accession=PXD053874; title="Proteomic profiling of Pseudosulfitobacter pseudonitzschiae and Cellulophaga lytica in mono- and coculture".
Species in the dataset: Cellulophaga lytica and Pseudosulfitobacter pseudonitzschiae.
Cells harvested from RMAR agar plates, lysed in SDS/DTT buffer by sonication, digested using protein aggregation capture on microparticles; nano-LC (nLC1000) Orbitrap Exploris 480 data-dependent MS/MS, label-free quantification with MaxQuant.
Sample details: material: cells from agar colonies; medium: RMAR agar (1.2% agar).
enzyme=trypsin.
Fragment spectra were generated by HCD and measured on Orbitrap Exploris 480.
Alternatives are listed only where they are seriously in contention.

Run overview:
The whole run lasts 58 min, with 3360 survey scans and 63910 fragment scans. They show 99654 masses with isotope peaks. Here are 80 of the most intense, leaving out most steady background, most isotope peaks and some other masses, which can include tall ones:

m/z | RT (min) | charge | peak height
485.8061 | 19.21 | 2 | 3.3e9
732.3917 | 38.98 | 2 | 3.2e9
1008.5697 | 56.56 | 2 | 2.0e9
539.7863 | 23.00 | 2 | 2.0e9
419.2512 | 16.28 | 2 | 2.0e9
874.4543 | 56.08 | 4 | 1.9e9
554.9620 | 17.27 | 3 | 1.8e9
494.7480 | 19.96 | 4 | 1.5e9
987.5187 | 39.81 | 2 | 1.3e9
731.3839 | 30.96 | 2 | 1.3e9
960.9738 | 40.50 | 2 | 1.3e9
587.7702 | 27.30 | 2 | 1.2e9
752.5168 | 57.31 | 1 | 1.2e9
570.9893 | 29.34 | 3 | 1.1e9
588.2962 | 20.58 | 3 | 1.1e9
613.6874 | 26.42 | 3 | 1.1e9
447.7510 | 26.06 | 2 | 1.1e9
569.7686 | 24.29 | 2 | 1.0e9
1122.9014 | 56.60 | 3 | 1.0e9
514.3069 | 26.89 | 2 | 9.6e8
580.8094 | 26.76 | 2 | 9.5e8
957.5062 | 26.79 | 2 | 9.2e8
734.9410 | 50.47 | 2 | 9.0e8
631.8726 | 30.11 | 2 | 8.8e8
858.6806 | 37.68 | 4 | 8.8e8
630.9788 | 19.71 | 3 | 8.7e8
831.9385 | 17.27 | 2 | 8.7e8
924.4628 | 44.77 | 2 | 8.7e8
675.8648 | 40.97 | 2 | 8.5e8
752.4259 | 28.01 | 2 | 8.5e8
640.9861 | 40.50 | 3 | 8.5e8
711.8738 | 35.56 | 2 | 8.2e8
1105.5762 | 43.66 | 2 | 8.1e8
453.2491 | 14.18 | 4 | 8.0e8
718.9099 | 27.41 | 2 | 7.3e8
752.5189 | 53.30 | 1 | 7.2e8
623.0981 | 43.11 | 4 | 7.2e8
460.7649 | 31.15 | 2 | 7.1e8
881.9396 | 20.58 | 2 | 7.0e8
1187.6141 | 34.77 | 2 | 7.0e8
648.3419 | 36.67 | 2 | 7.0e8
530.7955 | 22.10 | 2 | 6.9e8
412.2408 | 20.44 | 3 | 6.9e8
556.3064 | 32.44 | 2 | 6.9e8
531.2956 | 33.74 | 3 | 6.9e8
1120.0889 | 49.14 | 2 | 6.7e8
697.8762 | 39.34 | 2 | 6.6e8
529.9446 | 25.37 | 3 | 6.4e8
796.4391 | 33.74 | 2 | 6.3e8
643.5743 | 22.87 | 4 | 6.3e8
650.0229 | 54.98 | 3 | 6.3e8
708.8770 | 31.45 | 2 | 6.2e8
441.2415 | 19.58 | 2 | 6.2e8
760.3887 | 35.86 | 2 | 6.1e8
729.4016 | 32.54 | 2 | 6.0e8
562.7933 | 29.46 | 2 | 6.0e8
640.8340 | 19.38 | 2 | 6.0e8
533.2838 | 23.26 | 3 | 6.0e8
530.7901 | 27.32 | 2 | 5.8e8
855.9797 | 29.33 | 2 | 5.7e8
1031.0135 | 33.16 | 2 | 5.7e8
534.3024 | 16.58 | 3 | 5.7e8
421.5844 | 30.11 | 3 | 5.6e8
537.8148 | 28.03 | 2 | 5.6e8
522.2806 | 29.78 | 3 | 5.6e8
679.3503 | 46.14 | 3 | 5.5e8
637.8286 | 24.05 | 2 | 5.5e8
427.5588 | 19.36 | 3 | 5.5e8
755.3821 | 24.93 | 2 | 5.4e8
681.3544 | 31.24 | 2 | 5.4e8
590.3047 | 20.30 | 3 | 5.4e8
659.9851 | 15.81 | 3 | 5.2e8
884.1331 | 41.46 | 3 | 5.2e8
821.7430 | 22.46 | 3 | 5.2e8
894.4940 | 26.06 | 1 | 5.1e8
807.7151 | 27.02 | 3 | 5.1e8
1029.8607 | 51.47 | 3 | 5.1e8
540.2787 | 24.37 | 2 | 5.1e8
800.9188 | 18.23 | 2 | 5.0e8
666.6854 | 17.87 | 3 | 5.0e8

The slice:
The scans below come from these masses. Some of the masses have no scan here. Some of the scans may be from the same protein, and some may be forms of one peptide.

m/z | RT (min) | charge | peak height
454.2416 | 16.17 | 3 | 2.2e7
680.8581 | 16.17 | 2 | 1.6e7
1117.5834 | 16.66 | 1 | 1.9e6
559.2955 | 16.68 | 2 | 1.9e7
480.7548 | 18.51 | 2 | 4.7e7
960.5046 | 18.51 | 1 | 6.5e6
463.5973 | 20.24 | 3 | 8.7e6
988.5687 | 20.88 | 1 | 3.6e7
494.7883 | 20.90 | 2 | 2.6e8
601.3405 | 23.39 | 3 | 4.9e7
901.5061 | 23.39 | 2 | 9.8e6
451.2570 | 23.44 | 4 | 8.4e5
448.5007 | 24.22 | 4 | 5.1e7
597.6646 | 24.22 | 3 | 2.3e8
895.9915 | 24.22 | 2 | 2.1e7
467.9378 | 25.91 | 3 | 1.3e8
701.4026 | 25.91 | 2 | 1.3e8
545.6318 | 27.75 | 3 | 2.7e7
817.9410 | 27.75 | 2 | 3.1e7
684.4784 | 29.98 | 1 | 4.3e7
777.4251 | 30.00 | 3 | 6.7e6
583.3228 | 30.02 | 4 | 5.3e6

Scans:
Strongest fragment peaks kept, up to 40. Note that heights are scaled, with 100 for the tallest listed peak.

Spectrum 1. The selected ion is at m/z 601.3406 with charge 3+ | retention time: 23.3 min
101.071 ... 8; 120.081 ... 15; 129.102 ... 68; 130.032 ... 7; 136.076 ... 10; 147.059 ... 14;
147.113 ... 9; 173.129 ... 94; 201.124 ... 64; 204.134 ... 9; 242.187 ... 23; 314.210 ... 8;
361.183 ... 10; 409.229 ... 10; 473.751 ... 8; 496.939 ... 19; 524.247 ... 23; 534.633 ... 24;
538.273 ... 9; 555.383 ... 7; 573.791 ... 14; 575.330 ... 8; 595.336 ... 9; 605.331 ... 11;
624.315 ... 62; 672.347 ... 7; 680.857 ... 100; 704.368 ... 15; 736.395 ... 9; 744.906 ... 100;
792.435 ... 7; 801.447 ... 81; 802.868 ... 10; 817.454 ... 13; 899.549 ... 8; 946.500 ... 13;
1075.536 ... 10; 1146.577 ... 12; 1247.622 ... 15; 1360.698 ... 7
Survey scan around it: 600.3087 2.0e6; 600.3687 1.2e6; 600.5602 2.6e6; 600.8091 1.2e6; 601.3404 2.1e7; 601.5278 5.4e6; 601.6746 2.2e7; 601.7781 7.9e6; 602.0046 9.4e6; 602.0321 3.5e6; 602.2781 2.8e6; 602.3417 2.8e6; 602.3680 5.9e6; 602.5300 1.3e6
Peak annotations:
147.113 y1 +K
204.134 y2 +G
575.330 y5 +RSQ
704.368 y6 +E
817.454 y7 +L
409.229 y7++
946.500 y8 +E
473.751 y8++
1075.536 y9 +E
538.273 y9++
1146.577 y10 +A
573.791 y10++
1247.622 y11 +T
624.315 y11++
1360.698 y12 +I
680.857 y12++
744.906 y13++ +K
496.939 y13+++
801.447 y14++ +I
534.633 y14+++
201.124 b2 +TV
314.210 b3 +I
555.383 b5 +KI
129.102 y1-H2O
672.347 y12-NH3++
736.395 y13-NH3++
792.435 y14-H2O++
173.129 a2
595.336 prec-H2O+++
242.187 IK internal
101.071 Q immonium
Top hit: TVIKITAEELERSQGK
Chance of being right: 99%
Protein: TonB-dependent receptor plug (Celly_0153, F0RGG3)

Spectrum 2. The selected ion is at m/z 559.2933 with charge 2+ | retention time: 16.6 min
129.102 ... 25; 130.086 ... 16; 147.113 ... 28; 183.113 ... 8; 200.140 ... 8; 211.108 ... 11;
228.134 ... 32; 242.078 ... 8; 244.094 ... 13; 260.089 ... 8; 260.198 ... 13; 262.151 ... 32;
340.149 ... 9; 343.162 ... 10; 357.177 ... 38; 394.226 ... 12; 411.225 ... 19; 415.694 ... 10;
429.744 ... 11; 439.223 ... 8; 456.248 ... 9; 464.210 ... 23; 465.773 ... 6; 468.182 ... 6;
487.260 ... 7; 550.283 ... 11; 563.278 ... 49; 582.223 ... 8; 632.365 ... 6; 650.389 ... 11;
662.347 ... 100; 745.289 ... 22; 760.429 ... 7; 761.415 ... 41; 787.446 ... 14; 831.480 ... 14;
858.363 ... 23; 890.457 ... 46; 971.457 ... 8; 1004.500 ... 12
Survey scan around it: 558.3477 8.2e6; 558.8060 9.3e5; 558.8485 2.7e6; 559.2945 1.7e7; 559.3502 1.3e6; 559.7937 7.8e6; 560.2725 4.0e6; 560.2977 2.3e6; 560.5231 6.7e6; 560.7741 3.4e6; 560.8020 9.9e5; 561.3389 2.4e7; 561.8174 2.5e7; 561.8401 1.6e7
Peak annotations:
262.151 y2 +SR
464.210 y4 +SD
563.278 y5 +V
662.347 y6 +V
761.415 y7 +V
890.457 y8 +E
1004.500 y9 +N
228.134 b2 +LN
357.177 b3 +E
456.248 b4 +V
211.108 b2-NH3
340.149 b3-NH3
439.223 b4-NH3
200.140 a2
244.094 NE internal
343.162 NEV internal
Top hit: LNEVVVSDSR
Chance of being right: 90%
Protein: TonB-dependent receptor plug (Celly_0153, F0RGG3)

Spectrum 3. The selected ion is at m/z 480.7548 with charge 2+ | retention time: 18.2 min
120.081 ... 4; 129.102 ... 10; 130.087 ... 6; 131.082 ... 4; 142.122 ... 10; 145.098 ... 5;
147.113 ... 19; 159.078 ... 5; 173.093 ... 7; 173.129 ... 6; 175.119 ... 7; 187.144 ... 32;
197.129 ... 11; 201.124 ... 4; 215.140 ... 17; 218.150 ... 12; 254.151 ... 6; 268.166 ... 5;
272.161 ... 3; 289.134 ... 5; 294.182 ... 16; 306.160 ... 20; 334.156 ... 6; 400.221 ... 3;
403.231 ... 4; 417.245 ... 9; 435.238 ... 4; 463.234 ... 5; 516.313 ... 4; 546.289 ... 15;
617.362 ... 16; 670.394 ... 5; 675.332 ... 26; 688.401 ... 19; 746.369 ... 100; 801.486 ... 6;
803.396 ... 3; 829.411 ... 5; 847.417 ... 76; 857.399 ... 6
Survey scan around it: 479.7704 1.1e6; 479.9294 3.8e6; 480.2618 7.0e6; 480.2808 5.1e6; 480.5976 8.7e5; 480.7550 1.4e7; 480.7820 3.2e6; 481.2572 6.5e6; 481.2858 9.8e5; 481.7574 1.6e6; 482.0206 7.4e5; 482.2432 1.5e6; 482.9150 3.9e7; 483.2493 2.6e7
Peak annotations:
175.119 y1 +R
417.245 y3 +LE
546.289 y4 +E
675.332 y5 +E
746.369 y6 +A
847.417 y7 +T
215.140 b2 +IT
400.221 y3-NH3
829.411 y7-H2O
197.129 b2-H2O
268.166 b3-H2O
187.144 a2
145.098 TA-CO internal
173.093 TA internal
Top hit: ITAEELER
Chance of being right: 99%
Protein: TonB-dependent receptor plug (Celly_0153, F0RGG3)
Another precursor seems to contribute: ASLATLNAAK (2+, m/z 480.28): y1 147.113, b2 159.078, y2 218.150, b3 272.161, y4 403.231, y5 516.313, y6 617.362, y7 688.401, y8 801.486

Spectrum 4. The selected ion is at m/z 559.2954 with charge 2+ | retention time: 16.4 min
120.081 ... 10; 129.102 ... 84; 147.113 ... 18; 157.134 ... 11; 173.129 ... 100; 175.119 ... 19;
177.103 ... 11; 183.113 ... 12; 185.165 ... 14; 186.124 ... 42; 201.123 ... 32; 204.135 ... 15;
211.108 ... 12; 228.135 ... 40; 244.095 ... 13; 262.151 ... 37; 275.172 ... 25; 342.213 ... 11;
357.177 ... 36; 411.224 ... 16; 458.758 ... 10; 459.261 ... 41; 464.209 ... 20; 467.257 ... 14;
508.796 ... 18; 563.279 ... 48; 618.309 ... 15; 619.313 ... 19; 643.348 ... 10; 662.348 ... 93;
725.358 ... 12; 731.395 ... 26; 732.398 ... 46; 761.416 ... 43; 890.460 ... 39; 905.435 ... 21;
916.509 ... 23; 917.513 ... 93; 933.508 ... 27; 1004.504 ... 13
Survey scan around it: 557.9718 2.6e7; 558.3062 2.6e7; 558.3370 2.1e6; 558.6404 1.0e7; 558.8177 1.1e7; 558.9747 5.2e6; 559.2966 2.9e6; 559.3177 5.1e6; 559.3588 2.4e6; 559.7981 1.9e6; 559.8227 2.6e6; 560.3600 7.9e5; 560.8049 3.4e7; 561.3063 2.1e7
Same precursor as scan 2 and at about the same time. The peaks in common include that scan's b3, y2, y4, y5, y6, y7, y8 and y9.
Peak annotations:
175.119 y1 +R
262.151 y2 +S
464.209 y4 +SD
563.279 y5 +V
662.348 y6 +V
761.416 y7 +V
890.460 y8 +E
1004.504 y9 +N
228.135 b2 +LN
357.177 b3 +E
211.108 b2-NH3
Top hit: LNEVVVSDSR
Chance of being right: 99%
Protein: TonB-dependent receptor plug (Celly_0153, F0RGG3)

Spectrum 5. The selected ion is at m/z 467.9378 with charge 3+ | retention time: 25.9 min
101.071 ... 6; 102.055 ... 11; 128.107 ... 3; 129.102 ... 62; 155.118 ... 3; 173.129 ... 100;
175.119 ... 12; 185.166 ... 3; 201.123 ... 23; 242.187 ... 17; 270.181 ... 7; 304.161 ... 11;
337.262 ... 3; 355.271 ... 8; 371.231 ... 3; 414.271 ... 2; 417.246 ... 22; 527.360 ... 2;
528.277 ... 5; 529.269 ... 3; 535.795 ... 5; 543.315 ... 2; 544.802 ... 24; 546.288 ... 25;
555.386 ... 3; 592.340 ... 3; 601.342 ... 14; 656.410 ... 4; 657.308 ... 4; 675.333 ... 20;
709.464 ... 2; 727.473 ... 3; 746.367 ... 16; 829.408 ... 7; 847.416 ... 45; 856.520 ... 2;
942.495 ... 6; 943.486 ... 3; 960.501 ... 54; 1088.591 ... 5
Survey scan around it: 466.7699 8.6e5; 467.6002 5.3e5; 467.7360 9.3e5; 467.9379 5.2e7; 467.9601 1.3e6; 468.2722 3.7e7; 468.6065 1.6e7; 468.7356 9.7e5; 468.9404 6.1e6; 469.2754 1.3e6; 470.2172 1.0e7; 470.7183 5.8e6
Compared with scan 1, this peptide measures about 400.21 Da lighter. The peaks in common include scan 1's b2 and b5. Shifted by that mass: that scan's y5 to 175.119 (y1 here), y6 to 304.161 (y2 here), y7 to 417.246 (y3 here), y8 to 546.288 (y4 here), y9 to 675.333 (y5 here).
Peak annotations:
175.119 y1 +R
304.161 y2 +E
417.246 y3 +L
546.288 y4 +E
675.333 y5 +E
746.367 y6 +A
847.416 y7 +T
960.501 y8 +I
1088.591 y9 +K
544.802 y9++
601.342 y10++ +I
201.123 b2 +TV
555.386 b5 +IKI
727.473 b7 +TA
856.520 b8 +E
528.277 y4-H2O
829.408 y7-H2O
942.495 y8-H2O
535.795 y9-H2O++
592.340 y10-H2O++
709.464 b7-H2O
173.129 a2
242.187 IK internal
355.271 IKI internal
414.271 KITA internal
102.055 E immonium
Top hit: TVIKITAEELER
Chance of being right: 99%
Protein: TonB-dependent receptor plug (Celly_0153, F0RGG3)

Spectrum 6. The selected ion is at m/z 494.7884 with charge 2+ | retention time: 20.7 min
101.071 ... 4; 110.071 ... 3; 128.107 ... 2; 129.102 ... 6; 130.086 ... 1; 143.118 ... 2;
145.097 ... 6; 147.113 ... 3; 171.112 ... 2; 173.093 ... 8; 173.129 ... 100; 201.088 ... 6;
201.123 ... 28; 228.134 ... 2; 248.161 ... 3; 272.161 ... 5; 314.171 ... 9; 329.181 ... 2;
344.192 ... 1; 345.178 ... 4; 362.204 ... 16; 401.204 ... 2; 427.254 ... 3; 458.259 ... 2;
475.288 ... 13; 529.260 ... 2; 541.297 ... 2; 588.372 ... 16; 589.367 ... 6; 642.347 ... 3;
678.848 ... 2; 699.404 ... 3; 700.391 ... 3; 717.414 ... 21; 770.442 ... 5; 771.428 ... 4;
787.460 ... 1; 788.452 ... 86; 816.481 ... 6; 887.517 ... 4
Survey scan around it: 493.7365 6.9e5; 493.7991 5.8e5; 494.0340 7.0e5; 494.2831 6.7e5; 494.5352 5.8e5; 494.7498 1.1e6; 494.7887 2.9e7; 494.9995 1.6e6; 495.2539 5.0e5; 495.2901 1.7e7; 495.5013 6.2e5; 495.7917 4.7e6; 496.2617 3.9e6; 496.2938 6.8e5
Peak annotations:
147.113 y1 +K
248.161 y2 +T
362.204 y3 +N
475.288 y4 +I
588.372 y5 +I
717.414 y6 +E
788.452 y7 +A
887.517 y8 +V
201.123 b2 +TV
272.161 b3 +A
401.204 b4 +E
129.102 y1-H2O
130.086 y1-NH3
344.192 y3-H2O
345.178 y3-NH3
458.259 y4-NH3
699.404 y6-H2O
700.391 y6-NH3
770.442 y7-H2O
771.428 y7-NH3
173.129 a2
143.118 VA-CO internal
171.112 VA internal
173.093 AE-CO internal
201.088 AE internal
228.134 IN internal
314.171 AEI internal
329.181 INT internal
427.254 AEII internal
Top hit: TVAEIINTK
Chance of being right: 99%
Protein: TonB-dependent receptor plug (Celly_0153, F0RGG3)

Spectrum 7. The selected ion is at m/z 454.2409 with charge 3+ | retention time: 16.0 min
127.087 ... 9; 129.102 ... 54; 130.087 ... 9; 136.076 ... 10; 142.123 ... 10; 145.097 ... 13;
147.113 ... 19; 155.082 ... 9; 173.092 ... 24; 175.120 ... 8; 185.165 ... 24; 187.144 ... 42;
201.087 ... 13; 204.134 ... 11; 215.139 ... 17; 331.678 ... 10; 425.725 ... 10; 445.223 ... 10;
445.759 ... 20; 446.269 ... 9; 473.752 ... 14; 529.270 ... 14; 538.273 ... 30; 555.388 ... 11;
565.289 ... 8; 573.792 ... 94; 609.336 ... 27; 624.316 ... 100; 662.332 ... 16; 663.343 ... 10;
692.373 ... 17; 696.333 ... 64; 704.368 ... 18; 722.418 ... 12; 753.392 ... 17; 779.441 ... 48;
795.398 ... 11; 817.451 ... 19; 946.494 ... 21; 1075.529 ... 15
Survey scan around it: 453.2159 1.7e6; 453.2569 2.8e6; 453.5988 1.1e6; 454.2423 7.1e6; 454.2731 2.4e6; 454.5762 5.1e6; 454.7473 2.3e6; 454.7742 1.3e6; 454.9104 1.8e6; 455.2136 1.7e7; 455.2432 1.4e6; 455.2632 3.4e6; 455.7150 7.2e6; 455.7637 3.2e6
Relative to scan 3, the neutral mass is about 400.21 Da heavier. Recurring here: that scan's b2. Shifted by that mass: scan 3's y3 to 817.451 (y7 here), y4 to 946.494 (y8 here), y5 to 1075.529 (y9 here).
Peak annotations:
147.113 y1 +K
204.134 y2 +G
704.368 y6
817.451 y7 +L
946.494 y8 +E
473.752 y8++
1075.529 y9 +E
538.273 y9++
573.792 y10++ +A
624.316 y11++ +T
215.139 b2 +IT
129.102 y1-H2O
130.087 y1-NH3
529.270 y9-H2O++
187.144 a2
145.097 TA-CO internal
155.082 TA-H2O internal
173.092 TA internal
201.087 AE internal
Top hit: ITAEELERSQGK
Chance of being right: 99%
Protein: TonB-dependent receptor plug (Celly_0153, F0RGG3)

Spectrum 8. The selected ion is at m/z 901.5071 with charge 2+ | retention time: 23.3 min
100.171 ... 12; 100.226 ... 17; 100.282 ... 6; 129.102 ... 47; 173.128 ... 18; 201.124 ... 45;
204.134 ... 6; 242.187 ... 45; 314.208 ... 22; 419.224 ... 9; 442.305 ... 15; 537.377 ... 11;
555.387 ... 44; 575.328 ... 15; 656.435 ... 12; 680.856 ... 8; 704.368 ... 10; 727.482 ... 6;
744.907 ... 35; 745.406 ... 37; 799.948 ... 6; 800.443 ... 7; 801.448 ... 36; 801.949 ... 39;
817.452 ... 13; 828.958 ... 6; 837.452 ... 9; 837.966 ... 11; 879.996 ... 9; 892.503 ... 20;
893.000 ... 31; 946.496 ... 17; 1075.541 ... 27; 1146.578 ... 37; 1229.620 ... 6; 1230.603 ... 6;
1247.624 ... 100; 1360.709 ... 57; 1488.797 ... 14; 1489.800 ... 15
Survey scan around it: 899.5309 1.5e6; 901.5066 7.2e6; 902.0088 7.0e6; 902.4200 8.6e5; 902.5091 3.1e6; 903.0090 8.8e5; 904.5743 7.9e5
The same neutral mass as scan 1, at another charge and at about the same time. The peaks in common include that scan's y8, y9, y10, y11, y12, y12++, y13++ and y14++.
Peak annotations:
204.134 y2 +GK
419.224 y4 +SQ
575.328 y5 +R
704.368 y6 +E
817.452 y7 +L
946.496 y8 +E
1075.541 y9 +E
1146.578 y10 +A
1247.624 y11 +T
1360.709 y12 +I
680.856 y12++
1488.797 y13 +K
744.907 y13++
801.448 y14++ +I
201.124 b2 +TV
314.208 b3 +I
442.305 b4 +K
555.387 b5 +I
656.435 b6 +T
727.482 b7 +A
799.948 b14++
129.102 y1-H2O
1229.620 y11-H2O
1230.603 y11-NH3
537.377 b5-H2O
173.128 a2
892.503 prec-H2O++
893.000 prec-NH3++
242.187 IK internal
745.406 y13++ M+1
801.949 y14++ M+1
1489.800 y13 M+1
Top hit: TVIKITAEELERSQGK
Chance of being right: 99%
Protein: TonB-dependent receptor plug (Celly_0153, F0RGG3)

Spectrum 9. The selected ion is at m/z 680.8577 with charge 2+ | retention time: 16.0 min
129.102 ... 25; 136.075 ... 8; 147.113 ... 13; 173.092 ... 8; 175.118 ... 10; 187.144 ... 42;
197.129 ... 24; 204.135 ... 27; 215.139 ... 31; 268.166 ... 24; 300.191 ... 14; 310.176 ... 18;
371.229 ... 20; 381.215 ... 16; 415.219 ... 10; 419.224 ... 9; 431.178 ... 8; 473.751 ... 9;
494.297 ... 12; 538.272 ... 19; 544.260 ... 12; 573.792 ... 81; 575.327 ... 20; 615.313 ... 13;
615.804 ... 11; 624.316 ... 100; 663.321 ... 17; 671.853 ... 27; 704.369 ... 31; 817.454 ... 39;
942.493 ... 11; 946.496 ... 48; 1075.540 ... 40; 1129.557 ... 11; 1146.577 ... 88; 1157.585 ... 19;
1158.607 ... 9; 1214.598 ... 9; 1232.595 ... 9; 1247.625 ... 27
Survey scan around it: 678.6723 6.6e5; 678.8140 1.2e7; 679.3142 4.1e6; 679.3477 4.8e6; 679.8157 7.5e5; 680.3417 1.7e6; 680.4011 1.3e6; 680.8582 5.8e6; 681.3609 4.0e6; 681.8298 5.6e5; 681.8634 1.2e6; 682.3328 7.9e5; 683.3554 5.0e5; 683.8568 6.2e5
Same neutral mass as scan 7, in a different charge state and at about the same time. Shared peaks include scan 7's y6, y7, y8, y8++, y9, y9++, y10++ and y11++.
Peak annotations:
147.113 y1 +K
204.135 y2 +G
419.224 y4 +SQ
575.327 y5 +R
704.369 y6 +E
817.454 y7 +L
946.496 y8 +E
473.751 y8++
1075.540 y9 +E
538.272 y9++
1146.577 y10 +A
573.792 y10++
1247.625 y11 +T
624.316 y11++
215.139 b2 +IT
415.219 b4 +AE
544.260 b5 +E
942.493 b8 +LER
1157.585 b10 +SQ
1214.598 b11 +G
129.102 y1-H2O
1129.557 y10-NH3
615.313 y11-H2O++
615.804 y11-NH3++
197.129 b2-H2O
268.166 b3-H2O
187.144 a2
671.853 prec-H2O++
173.092 TA internal
431.178 TAEE internal
Top hit: ITAEELERSQGK
Chance of being right: 99%
Protein: TonB-dependent receptor plug (Celly_0153, F0RGG3)

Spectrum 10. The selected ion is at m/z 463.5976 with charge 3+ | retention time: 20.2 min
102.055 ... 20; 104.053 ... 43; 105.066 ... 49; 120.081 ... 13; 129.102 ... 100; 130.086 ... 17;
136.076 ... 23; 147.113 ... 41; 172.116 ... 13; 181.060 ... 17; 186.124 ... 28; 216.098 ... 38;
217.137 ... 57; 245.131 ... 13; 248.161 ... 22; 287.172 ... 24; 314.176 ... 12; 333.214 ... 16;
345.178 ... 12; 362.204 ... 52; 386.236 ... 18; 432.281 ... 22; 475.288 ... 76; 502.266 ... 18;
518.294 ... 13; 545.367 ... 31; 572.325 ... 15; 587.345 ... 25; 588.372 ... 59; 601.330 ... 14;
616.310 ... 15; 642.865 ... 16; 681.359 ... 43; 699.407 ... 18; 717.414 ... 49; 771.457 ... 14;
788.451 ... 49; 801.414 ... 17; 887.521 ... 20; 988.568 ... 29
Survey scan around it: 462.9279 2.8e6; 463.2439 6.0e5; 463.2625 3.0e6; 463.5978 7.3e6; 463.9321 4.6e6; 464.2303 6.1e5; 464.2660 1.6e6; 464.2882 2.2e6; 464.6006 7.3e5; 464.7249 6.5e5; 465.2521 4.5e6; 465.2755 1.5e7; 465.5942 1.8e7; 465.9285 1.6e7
Relative to scan 6, this peptide measures about 400.21 Da heavier. Shared peaks include that scan's y1, y2, y3, y4, y5, y6, y7 and y8. Shifted by that mass: scan 6's b2 to 601.330 (b6 here), b4 to 801.414 (b8 here).
Peak annotations:
147.113 y1 +K
248.161 y2 +T
362.204 y3 +N
475.288 y4 +I
588.372 y5 +I
717.414 y6 +E
788.451 y7 +A
887.521 y8 +V
988.568 y9 +T
587.345 y11++ +GK
216.098 b2 +SQ
502.266 b5 +GKT
601.330 b6 +V
801.414 b8 +AE
129.102 y1-H2O
130.086 y1-NH3
345.178 y3-NH3
699.407 y6-H2O
642.865 y12-NH3++
186.124 GK internal
287.172 GKT internal
102.055 E immonium
Top hit: SQGKTVAEIINTK
Chance of being right: 99%
Protein: TonB-dependent receptor plug (Celly_0153, F0RGG3)

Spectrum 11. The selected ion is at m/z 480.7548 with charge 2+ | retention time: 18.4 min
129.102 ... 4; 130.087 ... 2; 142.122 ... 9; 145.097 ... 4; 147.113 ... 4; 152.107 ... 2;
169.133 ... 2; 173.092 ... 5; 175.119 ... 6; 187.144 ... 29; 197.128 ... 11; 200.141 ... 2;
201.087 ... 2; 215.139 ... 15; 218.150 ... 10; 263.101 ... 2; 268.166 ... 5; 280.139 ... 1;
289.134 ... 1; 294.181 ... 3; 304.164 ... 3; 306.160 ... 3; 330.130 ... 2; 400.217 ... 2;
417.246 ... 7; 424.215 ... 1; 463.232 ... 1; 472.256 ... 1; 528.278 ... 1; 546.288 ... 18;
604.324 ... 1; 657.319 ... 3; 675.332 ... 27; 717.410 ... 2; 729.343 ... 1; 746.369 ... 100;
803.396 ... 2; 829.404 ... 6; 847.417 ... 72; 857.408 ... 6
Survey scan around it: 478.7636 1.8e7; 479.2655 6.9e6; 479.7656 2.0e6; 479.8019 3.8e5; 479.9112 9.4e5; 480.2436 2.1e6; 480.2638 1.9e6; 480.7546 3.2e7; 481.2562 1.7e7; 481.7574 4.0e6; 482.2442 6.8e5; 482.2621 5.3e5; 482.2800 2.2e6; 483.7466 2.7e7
Same precursor as scan 3 and at about the same time. The peaks in common include that scan's b2, y1, y3, y4, y5, y6 and y7.
Peak annotations:
175.119 y1 +R
304.164 y2 +E
417.246 y3 +L
546.288 y4 +E
675.332 y5 +E
746.369 y6 +A
847.417 y7 +T
424.215 y7++
215.139 b2 +IT
400.217 y3-NH3
528.278 y4-H2O
657.319 y5-H2O
729.343 y6-NH3
829.404 y7-H2O
197.128 b2-H2O
268.166 b3-H2O
187.144 a2
145.097 TA-CO internal
173.092 TA internal
201.087 AE internal
330.130 AEE internal
Top hit: ITAEELER
Chance of being right: 99%
Protein: TonB-dependent receptor plug (Celly_0153, F0RGG3)

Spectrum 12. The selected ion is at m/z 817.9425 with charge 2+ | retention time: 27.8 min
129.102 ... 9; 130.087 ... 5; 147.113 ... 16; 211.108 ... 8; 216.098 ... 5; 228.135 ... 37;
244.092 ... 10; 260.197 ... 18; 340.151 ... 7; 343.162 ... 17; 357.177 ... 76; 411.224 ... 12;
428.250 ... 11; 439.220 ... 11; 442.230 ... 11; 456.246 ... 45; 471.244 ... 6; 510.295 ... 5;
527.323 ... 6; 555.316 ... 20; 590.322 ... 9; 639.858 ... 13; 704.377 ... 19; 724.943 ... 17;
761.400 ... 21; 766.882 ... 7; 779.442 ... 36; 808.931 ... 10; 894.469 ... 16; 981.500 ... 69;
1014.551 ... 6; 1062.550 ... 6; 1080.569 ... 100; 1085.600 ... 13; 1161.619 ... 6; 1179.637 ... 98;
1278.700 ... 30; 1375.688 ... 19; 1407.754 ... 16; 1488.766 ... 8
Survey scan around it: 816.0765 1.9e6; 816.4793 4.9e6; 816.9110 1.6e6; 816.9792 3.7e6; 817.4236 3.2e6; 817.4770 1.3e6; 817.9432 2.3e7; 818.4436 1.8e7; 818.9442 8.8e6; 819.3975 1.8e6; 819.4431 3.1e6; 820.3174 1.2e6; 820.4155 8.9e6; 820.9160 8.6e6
Compared with scan 4, this peptide measures about 517.29 Da heavier. Shared peaks include scan 4's b2 and b3. Shifted by that mass: scan 4's y2 to 779.442 (y6 here), y4 to 981.500 (y8 here), y5 to 1080.569 (y9 here), y6 to 1179.637 (y10 here), y7 to 1278.700 (y11 here).
Peak annotations:
147.113 y1 +K
260.197 y2 +L
779.442 y6
894.469 y7 +D
981.500 y8 +S
1080.569 y9 +V
1179.637 y10 +V
590.322 y10++
1278.700 y11 +V
639.858 y11++
1407.754 y12 +E
704.377 y12++
761.400 y13++ +N
228.135 b2 +LN
357.177 b3 +E
456.246 b4 +V
555.316 b5 +V
1375.688 b12
1488.766 b13 +L
129.102 y1-H2O
130.087 y1-NH3
1062.550 y9-H2O
1161.619 y10-H2O
211.108 b2-NH3
340.151 b3-NH3
439.220 b4-NH3
428.250 a4
527.323 a5
808.931 prec-H2O++
216.098 NE-CO internal
244.092 NE internal
343.162 NEV internal
442.230 NEVV internal
Top hit: LNEVVVSDSRFELK
Chance of being right: 99%
Protein: TonB-dependent receptor plug (Celly_0153, F0RGG3)

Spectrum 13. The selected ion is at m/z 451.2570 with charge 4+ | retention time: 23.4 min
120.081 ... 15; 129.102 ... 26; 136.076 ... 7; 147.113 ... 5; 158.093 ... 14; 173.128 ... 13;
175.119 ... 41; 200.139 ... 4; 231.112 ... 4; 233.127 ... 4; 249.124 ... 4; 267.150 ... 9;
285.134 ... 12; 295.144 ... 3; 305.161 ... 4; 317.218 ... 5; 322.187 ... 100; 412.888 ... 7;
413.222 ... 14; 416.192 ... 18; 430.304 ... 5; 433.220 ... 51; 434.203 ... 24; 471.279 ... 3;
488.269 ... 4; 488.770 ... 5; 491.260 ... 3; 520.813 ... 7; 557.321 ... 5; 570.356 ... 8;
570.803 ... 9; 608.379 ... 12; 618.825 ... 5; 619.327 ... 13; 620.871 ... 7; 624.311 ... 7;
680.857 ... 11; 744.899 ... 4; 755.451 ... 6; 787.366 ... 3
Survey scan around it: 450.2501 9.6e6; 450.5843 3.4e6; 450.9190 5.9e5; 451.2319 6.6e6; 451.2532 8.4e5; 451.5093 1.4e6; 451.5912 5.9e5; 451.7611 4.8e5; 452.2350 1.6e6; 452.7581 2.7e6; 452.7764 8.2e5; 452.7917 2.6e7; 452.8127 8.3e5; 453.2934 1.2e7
Same neutral mass as scan 1, in a different charge state and at about the same time. Shared peaks include that scan's y1, y11++, y12++ and y13++.
Peak annotations:
147.113 y1 +K
624.311 y11++
680.857 y12++ +I
744.899 y13++ +K
129.102 y1-H2O
557.321 y5-H2O
173.128 a2
Top hit: TVIKITAEELERSQGK
Chance of being right: 90%
Protein: TonB-dependent receptor plug (Celly_0153, F0RGG3)

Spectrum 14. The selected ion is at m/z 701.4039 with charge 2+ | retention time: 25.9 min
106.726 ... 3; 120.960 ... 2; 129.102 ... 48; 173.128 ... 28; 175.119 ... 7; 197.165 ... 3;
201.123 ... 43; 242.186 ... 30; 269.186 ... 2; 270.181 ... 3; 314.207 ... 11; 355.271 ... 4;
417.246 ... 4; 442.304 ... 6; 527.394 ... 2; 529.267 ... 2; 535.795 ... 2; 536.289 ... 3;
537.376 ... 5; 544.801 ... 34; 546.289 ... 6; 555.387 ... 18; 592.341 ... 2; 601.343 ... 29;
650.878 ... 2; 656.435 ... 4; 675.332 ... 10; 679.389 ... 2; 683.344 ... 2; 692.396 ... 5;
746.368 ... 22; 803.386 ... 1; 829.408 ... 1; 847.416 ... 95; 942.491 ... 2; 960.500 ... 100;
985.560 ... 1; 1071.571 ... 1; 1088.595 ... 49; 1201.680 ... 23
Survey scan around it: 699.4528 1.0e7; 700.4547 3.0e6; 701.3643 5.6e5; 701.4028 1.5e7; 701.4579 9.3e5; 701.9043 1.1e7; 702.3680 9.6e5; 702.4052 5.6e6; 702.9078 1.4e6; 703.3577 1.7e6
The same neutral mass as scan 5, in a different charge state and at about the same time. Shared peaks include that scan's y4, y5, y6, y7, y8, y9, y9++ and y10++.
Peak annotations:
175.119 y1 +R
417.246 y3 +LE
546.289 y4 +E
675.332 y5 +E
746.368 y6 +A
847.416 y7 +T
960.500 y8 +I
1088.595 y9 +K
544.801 y9++
1201.680 y10 +I
601.343 y10++
650.878 y11++ +V
201.123 b2 +TV
314.207 b3 +I
442.304 b4 +K
555.387 b5 +I
656.435 b6 +T
985.560 b9 +AEE
529.267 y4-NH3
829.408 y7-H2O
942.491 y8-H2O
1071.571 y9-NH3
535.795 y9-H2O++
536.289 y9-NH3++
592.341 y10-H2O++
537.376 b5-H2O
173.128 a2
527.394 a5
692.396 prec-H2O++
242.186 IK internal
355.271 IKI internal
Top hit: TVIKITAEELER
Chance of being right: 99%
Protein: TonB-dependent receptor plug (Celly_0153, F0RGG3)

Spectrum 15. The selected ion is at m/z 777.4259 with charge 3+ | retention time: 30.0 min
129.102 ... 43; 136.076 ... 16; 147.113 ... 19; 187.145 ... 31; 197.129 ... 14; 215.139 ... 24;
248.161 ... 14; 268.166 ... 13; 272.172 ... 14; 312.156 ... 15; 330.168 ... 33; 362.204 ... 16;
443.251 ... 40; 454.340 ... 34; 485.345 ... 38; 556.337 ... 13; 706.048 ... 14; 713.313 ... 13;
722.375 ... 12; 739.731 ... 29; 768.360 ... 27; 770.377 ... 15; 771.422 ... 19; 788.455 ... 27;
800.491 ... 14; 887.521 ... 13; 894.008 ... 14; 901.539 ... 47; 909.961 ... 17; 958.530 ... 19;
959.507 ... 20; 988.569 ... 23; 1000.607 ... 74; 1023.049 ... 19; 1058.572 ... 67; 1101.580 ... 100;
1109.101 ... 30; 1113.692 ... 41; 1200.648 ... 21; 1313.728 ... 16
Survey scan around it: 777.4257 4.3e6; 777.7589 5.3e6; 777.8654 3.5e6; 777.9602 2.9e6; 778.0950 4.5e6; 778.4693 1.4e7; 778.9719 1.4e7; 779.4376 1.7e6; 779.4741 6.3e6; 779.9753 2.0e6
Relative to scan 10, the neutral mass is about 941.48 Da heavier. The peaks in common include that scan's y1, y2, y3, y7, y8 and y9.
Peak annotations:
147.113 y1 +K
248.161 y2 +T
362.204 y3 +N
788.455 y7
887.521 y8 +V
988.569 y9 +T
894.008 y16++
958.530 y17++ +E
1023.049 y18++ +E
1058.572 y19++ +A
706.048 y19+++
1109.101 y20++ +T
739.731 y20+++
215.139 b2 +IT
722.375 b13++
129.102 y1-H2O
197.129 b2-H2O
268.166 b3-H2O
187.145 a2
771.422 prec-H2O+++
Top hit: ITAEELERSQGKTVAEIINTK
Chance of being right: 99%
Protein: TonB-dependent receptor plug (Celly_0153, F0RGG3)

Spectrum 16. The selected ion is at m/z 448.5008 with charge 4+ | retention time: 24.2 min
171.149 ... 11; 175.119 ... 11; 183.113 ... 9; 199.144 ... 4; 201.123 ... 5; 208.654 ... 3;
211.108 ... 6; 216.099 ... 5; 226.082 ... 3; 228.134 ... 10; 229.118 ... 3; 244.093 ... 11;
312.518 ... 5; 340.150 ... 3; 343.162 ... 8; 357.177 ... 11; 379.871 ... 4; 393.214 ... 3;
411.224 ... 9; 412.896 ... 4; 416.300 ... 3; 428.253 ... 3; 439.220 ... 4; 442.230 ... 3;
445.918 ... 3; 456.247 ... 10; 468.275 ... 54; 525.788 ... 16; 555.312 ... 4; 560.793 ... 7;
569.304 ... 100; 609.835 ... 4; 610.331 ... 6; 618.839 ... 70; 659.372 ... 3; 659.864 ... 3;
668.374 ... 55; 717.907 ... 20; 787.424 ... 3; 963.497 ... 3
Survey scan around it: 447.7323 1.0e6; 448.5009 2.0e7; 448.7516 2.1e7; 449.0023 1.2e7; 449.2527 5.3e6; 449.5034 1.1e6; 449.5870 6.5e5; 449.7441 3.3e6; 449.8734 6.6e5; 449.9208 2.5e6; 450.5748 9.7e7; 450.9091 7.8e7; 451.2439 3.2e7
Against scan 12, the neutral mass is about 156.10 Da heavier. The peaks in common include that scan's b2, b3, b4 and b5. Shifted by that mass, divided by the ion's charge: scan 12's y2 to 416.300 (y3 here), y10++ to 668.374 (y11++ here), y11++ to 717.907 (y12++ here).
Peak annotations:
175.119 y1 +R
416.300 y3 +LK
208.654 y3++
468.275 y7++
312.518 y7+++
525.788 y8++ +D
569.304 y9++ +S
379.871 y9+++
618.839 y10++ +V
412.896 y10+++
668.374 y11++ +V
445.918 y11+++
717.907 y12++ +V
228.134 b2 +LN
357.177 b3 +E
456.247 b4 +V
555.312 b5 +V
560.793 y9-NH3++
609.835 y10-H2O++
610.331 y10-NH3++
659.372 y11-H2O++
659.864 y11-NH3++
211.108 b2-NH3
340.150 b3-NH3
439.220 b4-NH3
428.253 a4
171.149 VV-CO internal
199.144 VV internal
201.123 EV-CO internal
216.099 NE-CO internal
226.082 NE-H2O internal
229.118 EV internal
244.093 NE internal
343.162 NEV internal
442.230 NEVV internal
Top hit: LNEVVVSDSRFELKR
Chance of being right: 99%
Protein: TonB-dependent receptor plug (Celly_0153, F0RGG3)

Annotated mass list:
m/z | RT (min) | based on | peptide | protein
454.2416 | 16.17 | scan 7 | ITAEELERSQGK | TonB-dependent receptor plug (F0RGG3)
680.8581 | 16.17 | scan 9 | ITAEELERSQGK | TonB-dependent receptor plug (F0RGG3)
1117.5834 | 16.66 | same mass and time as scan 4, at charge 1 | LNEVVVSDSR | TonB-dependent receptor plug (F0RGG3)
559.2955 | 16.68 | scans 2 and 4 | LNEVVVSDSR | TonB-dependent receptor plug (F0RGG3)
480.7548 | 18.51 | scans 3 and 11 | ITAEELER | TonB-dependent receptor plug (F0RGG3)
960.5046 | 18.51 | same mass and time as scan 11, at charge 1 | ITAEELER | TonB-dependent receptor plug (F0RGG3)
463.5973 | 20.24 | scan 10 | SQGKTVAEIINTK | TonB-dependent receptor plug (F0RGG3)
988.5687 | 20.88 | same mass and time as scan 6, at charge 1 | TVAEIINTK | TonB-dependent receptor plug (F0RGG3)
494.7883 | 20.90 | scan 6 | TVAEIINTK | TonB-dependent receptor plug (F0RGG3)
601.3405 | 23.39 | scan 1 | TVIKITAEELERSQGK | TonB-dependent receptor plug (F0RGG3)
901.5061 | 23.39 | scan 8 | TVIKITAEELERSQGK | TonB-dependent receptor plug (F0RGG3)
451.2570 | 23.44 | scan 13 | TVIKITAEELERSQGK | TonB-dependent receptor plug (F0RGG3)
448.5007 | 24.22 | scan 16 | LNEVVVSDSRFELKR | TonB-dependent receptor plug (F0RGG3)
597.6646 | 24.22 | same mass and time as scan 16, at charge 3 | LNEVVVSDSRFELKR | TonB-dependent receptor plug (F0RGG3)
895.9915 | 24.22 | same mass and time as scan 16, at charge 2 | LNEVVVSDSRFELKR | TonB-dependent receptor plug (F0RGG3)
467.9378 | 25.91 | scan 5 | TVIKITAEELER | TonB-dependent receptor plug (F0RGG3)
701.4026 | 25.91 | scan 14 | TVIKITAEELER | TonB-dependent receptor plug (F0RGG3)
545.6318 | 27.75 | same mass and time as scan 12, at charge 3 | LNEVVVSDSRFELK | TonB-dependent receptor plug (F0RGG3)
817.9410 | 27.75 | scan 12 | LNEVVVSDSRFELK | TonB-dependent receptor plug (F0RGG3)
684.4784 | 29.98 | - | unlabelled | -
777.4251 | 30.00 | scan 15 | ITAEELERSQGKTVAEIINTK | TonB-dependent receptor plug (F0RGG3)
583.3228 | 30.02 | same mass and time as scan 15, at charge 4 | ITAEELERSQGKTVAEIINTK | TonB-dependent receptor plug (F0RGG3)

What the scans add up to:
- Scans 1, 2, 3, 4, 5, 6, 7, 8, 9, 10, 11, 12, 13, 14, 15 and 16: 10 peptides of TonB-dependent receptor plug (Celly_0153, F0RGG3). These scans cover residues 32-46 and 52-76 of its 621 residues.